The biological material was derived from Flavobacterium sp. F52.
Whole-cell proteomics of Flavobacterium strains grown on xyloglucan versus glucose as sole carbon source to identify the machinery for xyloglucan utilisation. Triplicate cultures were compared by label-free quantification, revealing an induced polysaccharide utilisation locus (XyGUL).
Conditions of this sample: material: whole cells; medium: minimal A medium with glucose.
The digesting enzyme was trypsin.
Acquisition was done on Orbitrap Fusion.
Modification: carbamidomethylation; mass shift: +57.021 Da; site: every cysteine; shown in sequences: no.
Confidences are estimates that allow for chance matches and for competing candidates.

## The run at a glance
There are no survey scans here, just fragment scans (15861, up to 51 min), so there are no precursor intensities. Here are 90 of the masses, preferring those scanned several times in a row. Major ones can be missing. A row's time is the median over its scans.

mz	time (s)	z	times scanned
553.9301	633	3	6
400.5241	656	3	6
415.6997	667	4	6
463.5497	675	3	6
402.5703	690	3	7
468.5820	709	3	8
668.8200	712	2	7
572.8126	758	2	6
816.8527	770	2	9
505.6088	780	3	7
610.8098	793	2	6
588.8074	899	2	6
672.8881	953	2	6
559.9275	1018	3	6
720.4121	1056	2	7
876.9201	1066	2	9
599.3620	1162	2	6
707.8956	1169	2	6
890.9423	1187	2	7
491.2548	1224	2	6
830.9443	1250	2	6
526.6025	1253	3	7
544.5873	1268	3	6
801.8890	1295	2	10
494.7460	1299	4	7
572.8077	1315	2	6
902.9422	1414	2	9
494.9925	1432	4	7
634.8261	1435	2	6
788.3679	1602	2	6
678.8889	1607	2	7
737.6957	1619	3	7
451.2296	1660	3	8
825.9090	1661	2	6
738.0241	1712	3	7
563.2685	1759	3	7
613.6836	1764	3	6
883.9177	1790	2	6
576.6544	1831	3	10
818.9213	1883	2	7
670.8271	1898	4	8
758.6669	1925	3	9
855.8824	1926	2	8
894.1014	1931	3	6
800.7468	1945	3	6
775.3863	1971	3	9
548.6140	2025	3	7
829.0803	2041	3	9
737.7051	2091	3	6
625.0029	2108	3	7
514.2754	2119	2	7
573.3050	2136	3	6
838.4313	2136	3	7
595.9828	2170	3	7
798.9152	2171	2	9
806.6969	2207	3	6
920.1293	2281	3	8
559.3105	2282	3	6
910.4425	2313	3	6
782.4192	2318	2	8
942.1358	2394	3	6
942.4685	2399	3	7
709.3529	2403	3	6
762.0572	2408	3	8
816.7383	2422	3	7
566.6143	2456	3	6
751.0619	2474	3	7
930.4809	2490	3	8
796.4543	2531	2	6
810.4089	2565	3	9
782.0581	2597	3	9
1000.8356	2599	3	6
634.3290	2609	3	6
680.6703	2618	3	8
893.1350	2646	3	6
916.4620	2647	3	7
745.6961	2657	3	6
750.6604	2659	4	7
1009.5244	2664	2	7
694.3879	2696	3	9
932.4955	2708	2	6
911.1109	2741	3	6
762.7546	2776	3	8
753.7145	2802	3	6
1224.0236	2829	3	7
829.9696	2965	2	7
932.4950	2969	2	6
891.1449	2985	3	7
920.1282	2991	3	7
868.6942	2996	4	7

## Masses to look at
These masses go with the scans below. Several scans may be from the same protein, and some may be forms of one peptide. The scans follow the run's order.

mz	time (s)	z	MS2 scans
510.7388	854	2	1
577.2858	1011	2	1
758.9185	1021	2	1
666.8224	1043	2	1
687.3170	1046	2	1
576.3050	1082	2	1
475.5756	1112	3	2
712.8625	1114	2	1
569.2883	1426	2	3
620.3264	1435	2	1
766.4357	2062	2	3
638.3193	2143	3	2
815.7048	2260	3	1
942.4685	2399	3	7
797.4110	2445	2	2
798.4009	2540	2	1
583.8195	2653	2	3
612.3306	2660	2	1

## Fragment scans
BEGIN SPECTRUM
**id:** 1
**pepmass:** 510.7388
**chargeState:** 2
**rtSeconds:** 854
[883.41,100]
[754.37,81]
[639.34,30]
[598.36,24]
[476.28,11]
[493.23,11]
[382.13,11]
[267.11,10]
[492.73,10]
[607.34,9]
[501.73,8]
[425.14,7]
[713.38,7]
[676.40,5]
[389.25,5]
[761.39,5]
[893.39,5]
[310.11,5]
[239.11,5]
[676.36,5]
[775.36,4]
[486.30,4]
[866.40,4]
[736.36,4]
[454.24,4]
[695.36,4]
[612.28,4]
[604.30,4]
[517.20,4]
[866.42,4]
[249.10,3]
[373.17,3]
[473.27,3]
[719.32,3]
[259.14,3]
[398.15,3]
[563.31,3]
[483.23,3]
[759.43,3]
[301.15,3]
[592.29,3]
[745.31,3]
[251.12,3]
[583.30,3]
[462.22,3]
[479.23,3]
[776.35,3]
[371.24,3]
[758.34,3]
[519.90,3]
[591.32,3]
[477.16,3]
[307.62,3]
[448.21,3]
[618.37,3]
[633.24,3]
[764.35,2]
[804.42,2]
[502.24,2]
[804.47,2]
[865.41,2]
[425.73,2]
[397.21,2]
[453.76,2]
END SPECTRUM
First choice: HEDYSLTR
Posterior probability: 99%
Peaks accounted for: 239.11 [a2]; 249.10 [b2-H2O]; 259.14 [y2-NH3]; 267.11 [b2]; 307.62 [b5-H2O(2+)]; 371.24 [y3-H2O]; 382.13 [b3]; 389.25 [y3]; 476.28 [y4]; 501.73 [precursor-H2O(2+)]; 639.34 [y5]; 736.36 [y6-H2O]; 745.31 [b6]; 754.37 [y6]; 865.41 [y7-H2O]; 866.40 [y7-NH3]; 883.41 [y7]

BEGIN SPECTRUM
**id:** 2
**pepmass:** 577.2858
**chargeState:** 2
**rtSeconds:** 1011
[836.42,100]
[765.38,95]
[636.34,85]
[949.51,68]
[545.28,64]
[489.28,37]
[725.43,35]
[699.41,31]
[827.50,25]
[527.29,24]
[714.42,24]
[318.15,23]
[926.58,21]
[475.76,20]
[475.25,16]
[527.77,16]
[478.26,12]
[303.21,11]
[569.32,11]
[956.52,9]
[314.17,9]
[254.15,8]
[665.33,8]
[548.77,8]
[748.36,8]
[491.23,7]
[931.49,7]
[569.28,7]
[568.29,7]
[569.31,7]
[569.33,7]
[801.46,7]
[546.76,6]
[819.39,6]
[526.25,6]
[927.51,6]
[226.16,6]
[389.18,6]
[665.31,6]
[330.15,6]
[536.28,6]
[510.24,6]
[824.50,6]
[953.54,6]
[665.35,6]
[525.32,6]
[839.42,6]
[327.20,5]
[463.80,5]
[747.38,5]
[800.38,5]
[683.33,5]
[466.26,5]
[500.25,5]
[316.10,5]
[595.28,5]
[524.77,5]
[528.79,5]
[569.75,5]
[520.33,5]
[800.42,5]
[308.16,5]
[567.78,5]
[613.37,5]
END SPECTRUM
First choice: GM[+15.9949]LAEFGEKR
Posterior probability: 99%
Peaks accounted for: 254.15 [b3-CH4SO]; 303.21 [y2]; 318.15 [b3]; 389.18 [b4]; 475.25 [y8(2+)]; 489.28 [y4]; 545.28 [precursor-CH4SO(2+)]; 548.77 [y9(2+)]; 636.34 [y5]; 747.38 [y6-H2O]; 748.36 [y6-NH3]; 765.38 [y6]; 819.39 [y7-NH3]; 836.42 [y7]; 931.49 [y8-H2O]; 949.51 [y8]

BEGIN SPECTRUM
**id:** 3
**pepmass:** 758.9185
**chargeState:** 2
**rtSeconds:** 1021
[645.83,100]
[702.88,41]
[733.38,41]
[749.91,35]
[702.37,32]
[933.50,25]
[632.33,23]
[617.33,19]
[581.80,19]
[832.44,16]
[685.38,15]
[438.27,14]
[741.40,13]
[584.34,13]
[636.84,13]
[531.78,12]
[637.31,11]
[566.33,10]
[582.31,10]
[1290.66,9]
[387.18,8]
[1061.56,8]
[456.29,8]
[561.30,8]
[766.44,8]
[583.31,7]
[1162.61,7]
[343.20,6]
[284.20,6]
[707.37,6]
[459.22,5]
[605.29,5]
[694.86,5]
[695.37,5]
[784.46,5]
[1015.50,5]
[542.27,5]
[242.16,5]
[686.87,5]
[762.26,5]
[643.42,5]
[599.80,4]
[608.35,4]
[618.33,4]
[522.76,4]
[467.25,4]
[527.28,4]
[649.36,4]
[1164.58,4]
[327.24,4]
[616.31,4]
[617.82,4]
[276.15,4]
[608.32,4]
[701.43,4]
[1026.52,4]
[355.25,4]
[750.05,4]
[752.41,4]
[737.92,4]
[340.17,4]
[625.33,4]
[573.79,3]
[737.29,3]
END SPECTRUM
First choice: LLGATQTVTAREEK
Posterior probability: 99%
Peaks accounted for: 276.15 [y2]; 284.20 [b3]; 343.20 [internal LGAT]; 387.18 [y3-H2O]; 438.27 [b5-H2O]; 467.25 [y8(2+)]; 522.76 [y9-NH3(2+)]; 561.30 [y4]; 566.33 [b6-H2O]; 581.80 [y10(2+)]; 584.34 [b6]; 608.32 [y11-H2O(2+)]; 617.33 [y11(2+)]; 632.33 [y5]; 636.84 [y12-H2O(2+)]; 637.31 [y12-NH3(2+)]; 645.83 [y12(2+)]; 685.38 [b7]; 702.37 [y13(2+)]; 702.88 [y13(2+)+i]; 733.38 [y6]; 749.91 [precursor-H2O(2+)]; 766.44 [b8-H2O]; 784.46 [b8]; 832.44 [y7]; 933.50 [y8]; 1061.56 [y9]; 1162.61 [y10]; 1290.66 [y12]

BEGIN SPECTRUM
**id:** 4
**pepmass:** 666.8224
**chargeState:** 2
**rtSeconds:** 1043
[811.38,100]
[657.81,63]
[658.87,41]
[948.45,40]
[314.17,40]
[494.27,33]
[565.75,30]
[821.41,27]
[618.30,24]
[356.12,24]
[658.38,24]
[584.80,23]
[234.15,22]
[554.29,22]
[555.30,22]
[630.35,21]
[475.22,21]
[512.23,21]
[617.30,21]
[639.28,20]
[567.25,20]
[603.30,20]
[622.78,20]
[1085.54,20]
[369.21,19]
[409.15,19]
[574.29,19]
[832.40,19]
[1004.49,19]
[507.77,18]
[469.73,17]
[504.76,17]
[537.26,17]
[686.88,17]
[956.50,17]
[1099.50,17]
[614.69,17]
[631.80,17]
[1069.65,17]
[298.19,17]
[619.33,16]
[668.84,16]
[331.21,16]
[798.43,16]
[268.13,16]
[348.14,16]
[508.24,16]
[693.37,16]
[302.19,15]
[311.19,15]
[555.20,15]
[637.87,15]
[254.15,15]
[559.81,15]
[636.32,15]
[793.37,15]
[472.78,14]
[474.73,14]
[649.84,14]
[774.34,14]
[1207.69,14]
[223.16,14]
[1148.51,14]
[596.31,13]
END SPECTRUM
First choice: ALEAHGIEYDSK
Posterior probability: 99%
Peaks accounted for: 314.17 [b3]; 474.73 [y8(2+)]; 512.23 [y4]; 565.75 [y10-H2O(2+)]; 622.78 [y11-NH3(2+)]; 657.81 [precursor-H2O(2+)]; 793.37 [y7-H2O]; 811.38 [y7]; 821.41 [b8]; 948.45 [y8]; 1099.50 [b10]; 1148.51 [y10]

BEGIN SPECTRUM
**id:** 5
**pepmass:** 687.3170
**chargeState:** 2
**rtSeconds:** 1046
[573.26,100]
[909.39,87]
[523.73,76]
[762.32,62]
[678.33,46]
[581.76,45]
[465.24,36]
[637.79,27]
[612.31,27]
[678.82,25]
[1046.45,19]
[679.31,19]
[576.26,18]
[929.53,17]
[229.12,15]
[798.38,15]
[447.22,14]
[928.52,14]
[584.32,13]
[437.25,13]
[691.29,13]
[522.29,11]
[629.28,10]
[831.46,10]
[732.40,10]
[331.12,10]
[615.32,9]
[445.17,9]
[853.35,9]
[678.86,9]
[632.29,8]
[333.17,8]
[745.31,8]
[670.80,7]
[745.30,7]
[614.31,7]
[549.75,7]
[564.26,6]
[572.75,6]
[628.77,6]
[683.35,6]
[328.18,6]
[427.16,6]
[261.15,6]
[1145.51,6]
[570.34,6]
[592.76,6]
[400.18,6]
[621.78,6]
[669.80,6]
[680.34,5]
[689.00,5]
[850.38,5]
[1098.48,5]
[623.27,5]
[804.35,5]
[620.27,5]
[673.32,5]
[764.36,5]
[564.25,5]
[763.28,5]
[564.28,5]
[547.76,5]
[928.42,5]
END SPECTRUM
First choice: VEIHFGDENGEK
Posterior probability: 99%
Peaks accounted for: 229.12 [b2]; 333.17 [y3]; 447.22 [y4]; 549.75 [b10(2+)]; 564.26 [y10-H2O(2+)]; 573.26 [y10(2+)]; 576.26 [y5]; 628.77 [y11-H2O(2+)]; 629.28 [y11-NH3(2+)]; 637.79 [y11(2+)]; 683.35 [b6]; 691.29 [y6]; 798.38 [b7]; 1098.48 [b10]; 1145.51 [y10]
Likely co-fragmented peptide: SGGENPVYVSVHK (2+), giving 331.12 [b4]; 445.17 [b5]; 804.35 [b8]; 928.52 [y8]

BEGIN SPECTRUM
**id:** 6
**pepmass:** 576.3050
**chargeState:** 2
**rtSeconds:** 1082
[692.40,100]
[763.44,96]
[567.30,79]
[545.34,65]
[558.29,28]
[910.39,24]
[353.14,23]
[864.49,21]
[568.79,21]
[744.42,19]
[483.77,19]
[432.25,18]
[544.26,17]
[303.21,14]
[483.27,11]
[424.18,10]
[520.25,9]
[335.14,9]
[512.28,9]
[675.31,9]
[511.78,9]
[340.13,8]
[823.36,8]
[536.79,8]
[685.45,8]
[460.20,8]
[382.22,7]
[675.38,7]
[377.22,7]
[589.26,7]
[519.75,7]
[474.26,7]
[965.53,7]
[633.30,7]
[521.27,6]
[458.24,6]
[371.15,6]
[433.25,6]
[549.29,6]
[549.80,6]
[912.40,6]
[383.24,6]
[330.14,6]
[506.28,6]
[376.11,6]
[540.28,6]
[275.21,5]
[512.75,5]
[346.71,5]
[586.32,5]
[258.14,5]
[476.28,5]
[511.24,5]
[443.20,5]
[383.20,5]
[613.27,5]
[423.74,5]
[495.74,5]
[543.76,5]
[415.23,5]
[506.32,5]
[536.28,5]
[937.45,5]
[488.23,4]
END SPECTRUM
First choice: EGTTAFLEKR
Posterior probability: 99%
Peaks accounted for: 258.14 [internal EK]; 303.21 [y2]; 346.71 [y5(2+)]; 371.15 [b4-H2O]; 382.22 [y6(2+)]; 415.23 [y3-NH3]; 423.74 [y7-H2O(2+)]; 432.25 [y3]; 460.20 [b5]; 474.26 [y8-H2O(2+)]; 483.27 [y8(2+)]; 511.78 [y9(2+)]; 512.28 [y9(2+)+i]; 545.34 [y4]; 567.30 [precursor-H2O(2+)]; 589.26 [b6-H2O]; 675.38 [y5-NH3]; 692.40 [y5]; 763.44 [y6]; 864.49 [y7]; 965.53 [y8]

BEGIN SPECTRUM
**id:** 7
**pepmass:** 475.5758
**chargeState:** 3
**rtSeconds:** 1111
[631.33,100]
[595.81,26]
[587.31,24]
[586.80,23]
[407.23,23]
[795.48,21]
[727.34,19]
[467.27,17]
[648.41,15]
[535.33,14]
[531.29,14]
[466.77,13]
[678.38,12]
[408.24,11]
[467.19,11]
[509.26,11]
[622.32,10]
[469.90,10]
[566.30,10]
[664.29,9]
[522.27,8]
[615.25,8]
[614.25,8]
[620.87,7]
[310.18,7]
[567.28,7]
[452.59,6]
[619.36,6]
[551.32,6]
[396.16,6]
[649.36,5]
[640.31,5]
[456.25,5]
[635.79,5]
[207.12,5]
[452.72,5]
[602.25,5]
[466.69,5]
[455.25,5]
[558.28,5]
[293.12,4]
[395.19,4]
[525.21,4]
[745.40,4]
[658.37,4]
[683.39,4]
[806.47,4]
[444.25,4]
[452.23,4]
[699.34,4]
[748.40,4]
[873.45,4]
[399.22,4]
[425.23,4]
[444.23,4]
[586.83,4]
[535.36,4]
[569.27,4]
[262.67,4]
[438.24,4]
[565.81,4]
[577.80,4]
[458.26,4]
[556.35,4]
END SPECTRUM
First choice: YAEEHFIKPYK
Posterior probability: 99%
Peaks accounted for: 207.12 [a2]; 310.18 [y2]; 407.23 [y3]; 458.26 [y7-NH3(2+)]; 466.77 [y7(2+)]; 467.19 [internal AEEH]; 469.90 [precursor-NH3(3+)]; 531.29 [y8(2+)]; 535.33 [y4]; 558.28 [b9(2+)]; 586.80 [y9-H2O(2+)]; 587.31 [y9-NH3(2+)]; 595.81 [y9(2+)]; 622.32 [y10-H2O(2+)]; 631.33 [y10(2+)]; 648.41 [y5]; 795.48 [y6]

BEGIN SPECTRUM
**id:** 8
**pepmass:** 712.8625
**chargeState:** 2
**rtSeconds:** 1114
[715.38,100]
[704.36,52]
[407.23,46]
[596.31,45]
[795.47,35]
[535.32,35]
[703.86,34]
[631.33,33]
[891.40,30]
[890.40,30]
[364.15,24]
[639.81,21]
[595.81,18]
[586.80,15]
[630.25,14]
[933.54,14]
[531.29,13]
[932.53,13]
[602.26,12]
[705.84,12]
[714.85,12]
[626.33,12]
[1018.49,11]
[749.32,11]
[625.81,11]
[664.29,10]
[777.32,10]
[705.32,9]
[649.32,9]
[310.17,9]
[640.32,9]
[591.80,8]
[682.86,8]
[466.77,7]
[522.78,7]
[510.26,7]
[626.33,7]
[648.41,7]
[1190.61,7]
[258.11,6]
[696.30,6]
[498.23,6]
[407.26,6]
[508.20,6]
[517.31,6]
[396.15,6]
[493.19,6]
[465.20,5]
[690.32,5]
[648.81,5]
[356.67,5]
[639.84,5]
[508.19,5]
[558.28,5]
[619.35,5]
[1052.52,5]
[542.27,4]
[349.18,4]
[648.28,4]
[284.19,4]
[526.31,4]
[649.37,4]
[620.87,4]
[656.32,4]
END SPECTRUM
Same neutral mass as scan 7, at another charge and at about the same time. Recurring here: scan 7's y3, y4, y5, y6, y7(2+), y8(2+), y9(2+) and y10(2+).
First choice: YAEEHFIKPYK
Posterior probability: 99%
Peaks accounted for: 310.17 [y2]; 364.15 [b3]; 396.15 [internal EEH]; 407.23 [y3]; 465.20 [a4]; 466.77 [y7(2+)]; 493.19 [b4]; 517.31 [y4-H2O]; 522.78 [y8-NH3(2+)]; 526.31 [internal HFIK]; 531.29 [y8(2+)]; 535.32 [y4]; 558.28 [b9(2+)]; 586.80 [y9-H2O(2+)]; 595.81 [y9(2+)]; 602.26 [a5]; 630.25 [b5]; 631.33 [y10(2+)]; 639.81 [b10(2+)]; 648.41 [y5]; 703.86 [precursor-H2O(2+)]; 704.36 [precursor-NH3(2+)]; 749.32 [a6]; 777.32 [b6]; 795.47 [y6]; 890.40 [b7]; 891.40 [b7+i]; 932.53 [y7]; 933.54 [y7+i]; 1018.49 [b8]; 1190.61 [y9]

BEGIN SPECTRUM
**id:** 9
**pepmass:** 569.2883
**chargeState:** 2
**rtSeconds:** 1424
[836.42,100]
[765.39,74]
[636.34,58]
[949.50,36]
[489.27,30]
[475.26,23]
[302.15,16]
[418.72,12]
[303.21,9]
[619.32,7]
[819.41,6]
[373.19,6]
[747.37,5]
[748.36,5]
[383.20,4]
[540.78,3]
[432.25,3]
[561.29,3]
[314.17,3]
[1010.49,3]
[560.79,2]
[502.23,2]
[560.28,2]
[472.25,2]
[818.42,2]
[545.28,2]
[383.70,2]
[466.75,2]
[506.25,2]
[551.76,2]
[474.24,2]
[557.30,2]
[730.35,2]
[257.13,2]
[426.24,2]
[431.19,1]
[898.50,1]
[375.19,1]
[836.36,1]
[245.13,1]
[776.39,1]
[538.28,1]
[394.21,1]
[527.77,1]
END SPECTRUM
Against scan 2, this peptide measures about 15.99 Da lighter. Shared peaks include that scan's y2, y4, y5, y6, y7, y8 and y8(2+). Moved by the same mass, divided by the ion's charge: scan 2's b3 to 302.15, b4 to 373.19, y9(2+) to 540.78.
First choice: GMLAEFGEKR
Posterior probability: 99%
Peaks accounted for: 245.13 [internal ML]; 302.15 [b3]; 303.21 [y2]; 314.17 [internal LAE]; 373.19 [b4]; 383.20 [y6(2+)]; 418.72 [y7(2+)]; 432.25 [y3]; 472.25 [y4-NH3]; 474.24 [a5]; 475.26 [y8(2+)]; 489.27 [y4]; 502.23 [b5]; 540.78 [y9(2+)]; 560.28 [precursor-H2O(2+)]; 560.79 [precursor-H2O(2+)+i]; 561.29 [precursor-H2O(2+)+2i]; 619.32 [y5-NH3]; 636.34 [y5]; 747.37 [y6-H2O]; 748.36 [y6-NH3]; 765.39 [y6]; 818.42 [y7-H2O]; 836.42 [y7]; 949.50 [y8]

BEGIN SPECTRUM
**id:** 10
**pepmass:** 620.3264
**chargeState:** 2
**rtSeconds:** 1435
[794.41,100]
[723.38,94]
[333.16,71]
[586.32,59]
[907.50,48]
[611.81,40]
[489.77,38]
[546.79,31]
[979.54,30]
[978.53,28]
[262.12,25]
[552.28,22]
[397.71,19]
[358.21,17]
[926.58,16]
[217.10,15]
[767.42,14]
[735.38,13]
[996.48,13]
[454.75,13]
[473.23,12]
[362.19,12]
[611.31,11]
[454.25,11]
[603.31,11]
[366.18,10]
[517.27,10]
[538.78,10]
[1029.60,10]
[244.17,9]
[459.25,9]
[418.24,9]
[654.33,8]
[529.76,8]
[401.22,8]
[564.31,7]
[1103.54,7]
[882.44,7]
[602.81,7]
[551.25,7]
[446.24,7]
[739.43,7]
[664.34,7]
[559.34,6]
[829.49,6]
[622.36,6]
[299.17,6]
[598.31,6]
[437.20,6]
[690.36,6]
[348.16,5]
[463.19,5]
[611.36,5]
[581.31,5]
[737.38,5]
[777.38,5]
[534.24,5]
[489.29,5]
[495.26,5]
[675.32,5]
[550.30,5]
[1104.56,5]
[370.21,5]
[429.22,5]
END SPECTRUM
First choice: FNALAHLDNPK
Posterior probability: 99%
Peaks accounted for: 262.12 [b2]; 333.16 [b3]; 358.21 [y3]; 362.19 [y6(2+)]; 366.18 [internal HLD]; 370.21 [internal NALA]; 397.71 [y7(2+)]; 418.24 [a4]; 429.22 [b4-NH3]; 446.24 [b4]; 454.25 [y8(2+)]; 473.23 [y4]; 489.77 [y9(2+)]; 517.27 [b5]; 546.79 [y10(2+)]; 586.32 [y5]; 611.81 [precursor-NH3(2+)]; 654.33 [b6]; 723.38 [y6]; 739.43 [a7]; 767.42 [b7]; 777.38 [y7-NH3]; 794.41 [y7]; 882.44 [b8]; 907.50 [y8]; 978.53 [y9]; 979.54 [y9+i]; 996.48 [b9]

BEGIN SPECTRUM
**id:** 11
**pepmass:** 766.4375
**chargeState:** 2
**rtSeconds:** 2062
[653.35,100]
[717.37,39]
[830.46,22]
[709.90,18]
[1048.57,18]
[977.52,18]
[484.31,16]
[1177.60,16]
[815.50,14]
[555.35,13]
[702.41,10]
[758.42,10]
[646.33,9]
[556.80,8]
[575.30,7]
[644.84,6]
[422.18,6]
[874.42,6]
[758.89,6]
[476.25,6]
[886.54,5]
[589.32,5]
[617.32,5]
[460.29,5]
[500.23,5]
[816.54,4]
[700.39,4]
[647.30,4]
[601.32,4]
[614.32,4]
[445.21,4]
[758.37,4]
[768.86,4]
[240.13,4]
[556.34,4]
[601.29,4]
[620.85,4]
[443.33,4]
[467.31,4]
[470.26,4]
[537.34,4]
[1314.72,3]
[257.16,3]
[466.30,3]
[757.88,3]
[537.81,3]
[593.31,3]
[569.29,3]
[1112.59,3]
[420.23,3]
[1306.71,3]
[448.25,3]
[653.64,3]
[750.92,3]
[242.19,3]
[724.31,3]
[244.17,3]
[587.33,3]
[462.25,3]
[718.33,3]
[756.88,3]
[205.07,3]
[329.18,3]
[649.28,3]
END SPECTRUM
First choice: IIKEAFIAADELAK
Posterior probability: 99%
Peaks accounted for: 329.18 [internal KEA]; 466.30 [b4-H2O]; 484.31 [b4]; 537.34 [b5-H2O]; 555.35 [b5]; 575.30 [y5]; 589.32 [y11(2+)]; 601.32 [b11(2+)]; 644.84 [y12-NH3(2+)]; 646.33 [y6]; 653.35 [y12(2+)]; 702.41 [b6]; 709.90 [y13(2+)]; 717.37 [y7]; 815.50 [b7]; 830.46 [y8]; 886.54 [b8]; 977.52 [y9]; 1048.57 [y10]; 1177.60 [y11]; 1314.72 [b12]

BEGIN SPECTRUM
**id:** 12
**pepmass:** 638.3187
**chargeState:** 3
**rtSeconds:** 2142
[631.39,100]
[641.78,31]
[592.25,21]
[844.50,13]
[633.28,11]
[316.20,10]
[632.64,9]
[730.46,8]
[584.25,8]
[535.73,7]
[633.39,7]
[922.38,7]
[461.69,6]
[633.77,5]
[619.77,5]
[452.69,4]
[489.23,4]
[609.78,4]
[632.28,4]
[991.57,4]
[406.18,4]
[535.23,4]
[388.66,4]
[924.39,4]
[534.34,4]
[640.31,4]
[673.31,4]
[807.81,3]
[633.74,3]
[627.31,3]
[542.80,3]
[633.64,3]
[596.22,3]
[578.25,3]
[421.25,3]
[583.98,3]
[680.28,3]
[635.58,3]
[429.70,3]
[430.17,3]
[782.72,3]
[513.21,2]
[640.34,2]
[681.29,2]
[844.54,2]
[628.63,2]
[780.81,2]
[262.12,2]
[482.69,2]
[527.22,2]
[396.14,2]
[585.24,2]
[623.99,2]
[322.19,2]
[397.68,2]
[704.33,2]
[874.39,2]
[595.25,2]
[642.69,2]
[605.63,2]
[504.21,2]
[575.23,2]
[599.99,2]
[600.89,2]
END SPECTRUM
First choice: M[+15.9949]RQM[+15.9949]TGGQFNVPIVFR
Posterior probability: 99%
Peaks accounted for: 262.12 [internal FN]; 316.20 [y5(2+)]; 322.19 [y2]; 388.66 [b7-H2O(2+)]; 421.25 [y3]; 452.69 [b8-H2O(2+)]; 461.69 [b8(2+)]; 534.34 [y4]; 535.23 [b9(2+)]; 592.25 [b10(2+)]; 631.39 [y5]; 632.64 [precursor-NH3(3+)]; 633.28 [b11-NH3(2+)]; 641.78 [b11(2+)]; 680.28 [b5]; 730.46 [y6]; 844.50 [y7]; 922.38 [b8]; 991.57 [y8]

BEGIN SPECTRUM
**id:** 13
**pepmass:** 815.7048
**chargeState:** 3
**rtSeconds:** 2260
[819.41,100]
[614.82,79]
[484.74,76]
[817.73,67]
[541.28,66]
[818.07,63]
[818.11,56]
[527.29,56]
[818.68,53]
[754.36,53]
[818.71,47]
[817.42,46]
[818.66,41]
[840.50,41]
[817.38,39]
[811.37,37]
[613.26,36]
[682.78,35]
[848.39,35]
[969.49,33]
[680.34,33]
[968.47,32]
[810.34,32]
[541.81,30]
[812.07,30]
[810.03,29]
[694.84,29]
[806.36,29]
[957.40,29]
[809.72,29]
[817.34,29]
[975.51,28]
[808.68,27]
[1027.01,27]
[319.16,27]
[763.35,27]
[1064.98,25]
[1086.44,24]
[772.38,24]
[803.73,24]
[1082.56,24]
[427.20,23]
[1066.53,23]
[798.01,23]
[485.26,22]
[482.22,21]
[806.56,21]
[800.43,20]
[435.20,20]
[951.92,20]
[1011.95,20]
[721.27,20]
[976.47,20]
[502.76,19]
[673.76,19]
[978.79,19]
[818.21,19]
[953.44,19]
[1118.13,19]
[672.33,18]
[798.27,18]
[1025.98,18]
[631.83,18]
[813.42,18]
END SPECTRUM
First choice: SAIRDNDPVIFMESEQMYGDK
Posterior probability: 99%
Peaks accounted for: 319.16 [y3]; 435.20 [b8(2+)]; 482.22 [y4]; 484.74 [b9(2+)]; 541.28 [b10(2+)]; 613.26 [y5]; 614.82 [b11(2+)]; 673.76 [y11-H2O(2+)]; 680.34 [b12(2+)]; 682.78 [y11(2+)]; 754.36 [b7-H2O]; 809.72 [precursor-H2O(3+)]; 810.03 [precursor-NH3(3+)]; 951.92 [y16(2+)]; 957.40 [y8]; 968.47 [b9]; 1086.44 [y9]

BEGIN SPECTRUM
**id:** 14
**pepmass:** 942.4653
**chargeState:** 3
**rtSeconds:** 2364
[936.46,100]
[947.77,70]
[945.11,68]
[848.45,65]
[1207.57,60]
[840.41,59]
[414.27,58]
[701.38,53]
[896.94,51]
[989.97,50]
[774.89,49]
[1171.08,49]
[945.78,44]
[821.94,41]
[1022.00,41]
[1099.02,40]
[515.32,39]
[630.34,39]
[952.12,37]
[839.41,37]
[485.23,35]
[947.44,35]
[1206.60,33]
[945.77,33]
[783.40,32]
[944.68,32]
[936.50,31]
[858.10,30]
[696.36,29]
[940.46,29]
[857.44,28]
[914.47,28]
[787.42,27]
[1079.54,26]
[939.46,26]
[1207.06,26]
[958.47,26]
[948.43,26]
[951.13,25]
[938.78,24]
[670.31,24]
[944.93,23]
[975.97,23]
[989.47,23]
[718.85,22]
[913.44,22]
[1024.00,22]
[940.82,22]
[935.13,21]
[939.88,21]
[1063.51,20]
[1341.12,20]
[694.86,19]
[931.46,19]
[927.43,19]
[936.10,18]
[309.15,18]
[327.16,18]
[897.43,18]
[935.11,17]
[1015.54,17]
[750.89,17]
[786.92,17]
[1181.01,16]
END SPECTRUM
First choice: GPTASAGQLGATHSQALENWFAN[+0.9840]TPGLK
Posterior probability: 90%
Peaks accounted for: 309.15 [b4-H2O]; 327.16 [b4]; 414.27 [y4]; 485.23 [b6]; 515.32 [y5]; 630.34 [y6]; 670.31 [b8]; 701.38 [y7]; 774.89 [b17(2+)]; 783.40 [b9]; 839.41 [b18(2+)]; 840.41 [b10]; 848.45 [y8]; 936.46 [precursor-H2O(3+)]; 989.47 [b20(2+)]; 989.97 [b20(2+)+i]; 1022.00 [y19(2+)]; 1171.08 [y22(2+)]; 1206.60 [y23(2+)]

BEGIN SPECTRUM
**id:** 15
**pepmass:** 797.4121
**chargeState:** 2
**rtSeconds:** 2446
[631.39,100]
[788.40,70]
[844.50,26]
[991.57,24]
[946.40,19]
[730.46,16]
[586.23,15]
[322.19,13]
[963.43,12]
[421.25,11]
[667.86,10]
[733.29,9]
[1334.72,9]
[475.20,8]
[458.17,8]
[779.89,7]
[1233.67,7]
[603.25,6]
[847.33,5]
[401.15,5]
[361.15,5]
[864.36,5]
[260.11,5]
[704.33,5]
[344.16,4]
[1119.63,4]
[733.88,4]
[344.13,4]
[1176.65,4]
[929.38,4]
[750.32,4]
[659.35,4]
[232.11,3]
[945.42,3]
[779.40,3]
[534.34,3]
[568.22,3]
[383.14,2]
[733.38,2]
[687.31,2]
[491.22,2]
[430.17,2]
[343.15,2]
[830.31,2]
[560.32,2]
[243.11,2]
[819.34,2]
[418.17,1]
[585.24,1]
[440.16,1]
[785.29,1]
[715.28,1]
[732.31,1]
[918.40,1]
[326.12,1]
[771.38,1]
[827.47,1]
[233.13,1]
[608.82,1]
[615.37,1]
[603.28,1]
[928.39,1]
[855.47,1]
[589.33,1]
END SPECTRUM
Relative to scan 12, this peptide measures about 319.12 Da lighter. Shared peaks include scan 12's y2, y3, y4, y5, y6, y7 and y8. Shifted by that mass: scan 12's b5 to 361.15 (b3 here), b8 to 603.25 (b6 here).
First choice: QMTGGQFNVPIVFR
Posterior probability: 99%
Peaks accounted for: 232.11 [a2]; 243.11 [internal GGQ]; 260.11 [b2]; 322.19 [y2]; 343.15 [b3-H2O]; 344.13 [b3-NH3]; 344.16 [internal TGGQ]; 361.15 [b3]; 401.15 [b4-NH3]; 418.17 [b4]; 421.25 [y3]; 458.17 [b5-NH3]; 475.20 [b5]; 534.34 [y4]; 560.32 [y9(2+)]; 585.24 [b6-H2O]; 586.23 [b6-NH3]; 603.25 [b6]; 608.82 [y11-NH3(2+)]; 631.39 [y5]; 659.35 [y12-NH3(2+)]; 667.86 [y12(2+)]; 730.46 [y6]; 732.31 [b7-H2O]; 733.29 [b7-NH3]; 733.38 [y13(2+)]; 750.32 [b7]; 788.40 [precursor-H2O(2+)]; 827.47 [y7-NH3]; 844.50 [y7]; 847.33 [b8-NH3]; 864.36 [b8]; 945.42 [b9-H2O]; 946.40 [b9-NH3]; 963.43 [b9]; 991.57 [y8]; 1119.63 [y9]; 1176.65 [y10]; 1233.67 [y11]; 1334.72 [y12]

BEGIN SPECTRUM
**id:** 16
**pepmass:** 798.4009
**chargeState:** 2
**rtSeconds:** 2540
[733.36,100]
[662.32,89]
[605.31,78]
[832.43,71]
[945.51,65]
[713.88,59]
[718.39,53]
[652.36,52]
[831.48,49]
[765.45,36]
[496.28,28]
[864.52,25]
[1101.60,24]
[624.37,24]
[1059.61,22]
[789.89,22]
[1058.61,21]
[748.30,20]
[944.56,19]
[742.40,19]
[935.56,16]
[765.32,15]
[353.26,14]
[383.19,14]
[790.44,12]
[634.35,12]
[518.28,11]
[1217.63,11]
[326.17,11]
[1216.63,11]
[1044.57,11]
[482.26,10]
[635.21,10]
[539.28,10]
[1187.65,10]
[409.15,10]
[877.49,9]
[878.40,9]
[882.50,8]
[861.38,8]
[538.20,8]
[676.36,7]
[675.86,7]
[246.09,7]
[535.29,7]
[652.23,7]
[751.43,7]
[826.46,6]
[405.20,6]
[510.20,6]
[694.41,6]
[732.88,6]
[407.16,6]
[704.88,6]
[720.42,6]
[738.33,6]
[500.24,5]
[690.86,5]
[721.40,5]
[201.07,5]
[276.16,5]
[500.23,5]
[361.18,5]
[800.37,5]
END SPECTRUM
First choice: MNYENILISIEEK
Posterior probability: 99%
Peaks accounted for: 246.09 [b2]; 276.16 [y2]; 405.20 [y3]; 409.15 [b3]; 510.20 [a4]; 518.28 [y4]; 538.20 [b4]; 605.31 [y5]; 635.21 [b5-NH3]; 652.23 [b5]; 675.86 [y11(2+)]; 676.36 [y11(2+)+i]; 718.39 [y6]; 732.88 [y12(2+)]; 748.30 [b6-NH3]; 765.32 [b6]; 789.89 [precursor-NH3(2+)]; 831.48 [y7]; 861.38 [b7-NH3]; 878.40 [b7]; 944.56 [y8]; 1058.61 [y9]; 1059.61 [y9+i]; 1187.65 [y10]

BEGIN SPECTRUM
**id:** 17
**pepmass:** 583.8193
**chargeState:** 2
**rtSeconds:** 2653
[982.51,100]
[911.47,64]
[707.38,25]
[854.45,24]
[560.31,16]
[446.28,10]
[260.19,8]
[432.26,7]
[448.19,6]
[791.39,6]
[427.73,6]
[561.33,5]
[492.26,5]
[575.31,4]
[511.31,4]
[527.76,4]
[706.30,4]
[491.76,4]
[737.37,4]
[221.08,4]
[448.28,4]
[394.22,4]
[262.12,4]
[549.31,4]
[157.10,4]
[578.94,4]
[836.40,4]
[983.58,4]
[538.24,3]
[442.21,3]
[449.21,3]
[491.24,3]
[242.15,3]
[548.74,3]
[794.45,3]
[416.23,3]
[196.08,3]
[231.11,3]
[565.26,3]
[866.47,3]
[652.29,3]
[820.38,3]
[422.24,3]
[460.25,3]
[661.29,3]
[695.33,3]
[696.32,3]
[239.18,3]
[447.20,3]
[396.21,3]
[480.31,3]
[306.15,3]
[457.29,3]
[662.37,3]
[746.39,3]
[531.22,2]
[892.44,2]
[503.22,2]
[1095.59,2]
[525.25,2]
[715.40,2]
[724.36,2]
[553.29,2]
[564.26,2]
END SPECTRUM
First choice: ALAGFFNWLK
Posterior probability: 99%
Peaks accounted for: 260.19 [y2]; 262.12 [internal FN]; 427.73 [y6(2+)]; 446.28 [y3]; 460.25 [b5]; 491.76 [y8(2+)]; 560.31 [y4]; 575.31 [precursor-NH3(2+)]; 707.38 [y5]; 854.45 [y6]; 911.47 [y7]; 982.51 [y8]; 1095.59 [y9]

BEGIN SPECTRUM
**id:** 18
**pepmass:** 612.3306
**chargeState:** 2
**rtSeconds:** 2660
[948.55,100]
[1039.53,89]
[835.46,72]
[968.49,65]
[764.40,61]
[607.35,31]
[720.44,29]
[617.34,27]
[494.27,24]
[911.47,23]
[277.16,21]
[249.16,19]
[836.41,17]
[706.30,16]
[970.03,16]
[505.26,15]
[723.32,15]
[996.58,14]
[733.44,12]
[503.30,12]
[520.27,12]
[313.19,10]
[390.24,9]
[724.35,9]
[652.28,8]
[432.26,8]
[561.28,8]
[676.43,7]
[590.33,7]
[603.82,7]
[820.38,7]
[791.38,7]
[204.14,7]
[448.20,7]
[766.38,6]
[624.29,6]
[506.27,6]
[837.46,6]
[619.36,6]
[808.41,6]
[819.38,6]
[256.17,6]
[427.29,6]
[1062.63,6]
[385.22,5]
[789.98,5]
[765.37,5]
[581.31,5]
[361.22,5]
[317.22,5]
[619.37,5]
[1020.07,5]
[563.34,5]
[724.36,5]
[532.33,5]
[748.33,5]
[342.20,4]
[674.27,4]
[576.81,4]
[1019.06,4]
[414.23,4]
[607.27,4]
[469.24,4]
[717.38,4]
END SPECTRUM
Compared with scan 17, the neutral mass is about 57.02 Da heavier. Shifted by that mass: that scan's y2 to 317.22 (y3 here), y3 to 503.30 (y4 here), y4 to 617.34 (y5 here), y5 to 764.40 (y6 here), y6 to 911.47 (y7 here).
First choice: ALAGFFNWLKG
Posterior probability: 99%
Peaks accounted for: 204.14 [y2]; 256.17 [b3]; 313.19 [b4]; 317.22 [y3]; 448.20 [internal FNW]; 503.30 [y4]; 520.27 [y9(2+)]; 561.28 [internal FNWL]; 576.81 [y10(2+)]; 603.82 [precursor-NH3(2+)]; 617.34 [y5]; 764.40 [y6]; 911.47 [y7]; 968.49 [y8]; 1039.53 [y9]
Likely co-fragmented peptide: YILDIIFATR (2+), giving 277.16 [b2]; 390.24 [b3]; 494.27 [y4]; 607.35 [y5]; 720.44 [y6]; 835.46 [y7]; 948.55 [y8]

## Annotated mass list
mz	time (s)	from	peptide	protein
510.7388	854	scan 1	HEDYSLTR	DUF1852 domain containing protein (A0AAC9D0V7)
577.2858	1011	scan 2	GM[+15.9949]LAEFGEKR	pdhB
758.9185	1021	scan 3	LLGATQTVTAREEK	-
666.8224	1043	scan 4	ALEAHGIEYDSK	-
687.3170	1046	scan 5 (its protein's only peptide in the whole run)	VEIHFGDENGEK	a variant or close relative of Sigma 54 modulation protein / S30EA ribosomal protein (A0AAC9CYR7) (rests on one peptide)
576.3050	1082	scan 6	EGTTAFLEKR	Enoyl-CoA hydratase/isomerase (A0A444VWR9)
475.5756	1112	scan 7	YAEEHFIKPYK	DUF1852 domain containing protein (A0AAC9D0V7)
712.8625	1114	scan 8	YAEEHFIKPYK	DUF1852 domain containing protein (A0AAC9D0V7)
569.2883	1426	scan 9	GMLAEFGEKR	pdhB
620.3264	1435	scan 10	FNALAHLDNPK	DUF1852 domain containing protein (A0AAC9D0V7)
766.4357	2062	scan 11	IIKEAFIAADELAK	pdhB
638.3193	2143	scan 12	M[+15.9949]RQM[+15.9949]TGGQFNVPIVFR	pdhB
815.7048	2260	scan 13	SAIRDNDPVIFMESEQMYGDK	pdhB
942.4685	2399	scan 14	GPTASAGQLGATHSQALENWFAN[+0.9840]TPGLK	pdhB
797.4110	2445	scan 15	QMTGGQFNVPIVFR	pdhB
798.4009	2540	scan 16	MNYENILISIEEK	Enoyl-CoA hydratase/isomerase (A0A444VWR9)
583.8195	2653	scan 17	ALAGFFNWLK	secE
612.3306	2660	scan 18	ALAGFFNWLKG	secE

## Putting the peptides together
- Scans 1, 7, 8 and 10: 3 peptides of DUF1852 domain containing protein (BB050_02807, A0AAC9D0V7, Flavobacterium anhuiense). These scans cover residues 77-87, 303-310 and 328-338 of its 350 residues.
- Scans 2, 9, 11, 12, 13, 14 and 15: 6 peptides of Pyruvate dehydrogenase E1 component beta subunit (pdhB, A0A1G5AXS6, Flavobacterium anhuiense). These scans cover residues 43-52, 101-144, 160-180 and 212-225 of its 325 residues.
- Scans 6 and 16: 2 peptides of Enoyl-CoA hydratase/isomerase (NU08_2907, A0A444VWR9, Flavobacterium anhuiense). These scans cover residues 1-13 and 244-253 of its 260 residues.
- Scans 17 and 18: 2 peptides of Protein translocase subunit SecE (secE, A0A1G5K800, Flavobacterium anhuiense). These scans cover residues 55-65 of its 65 residues.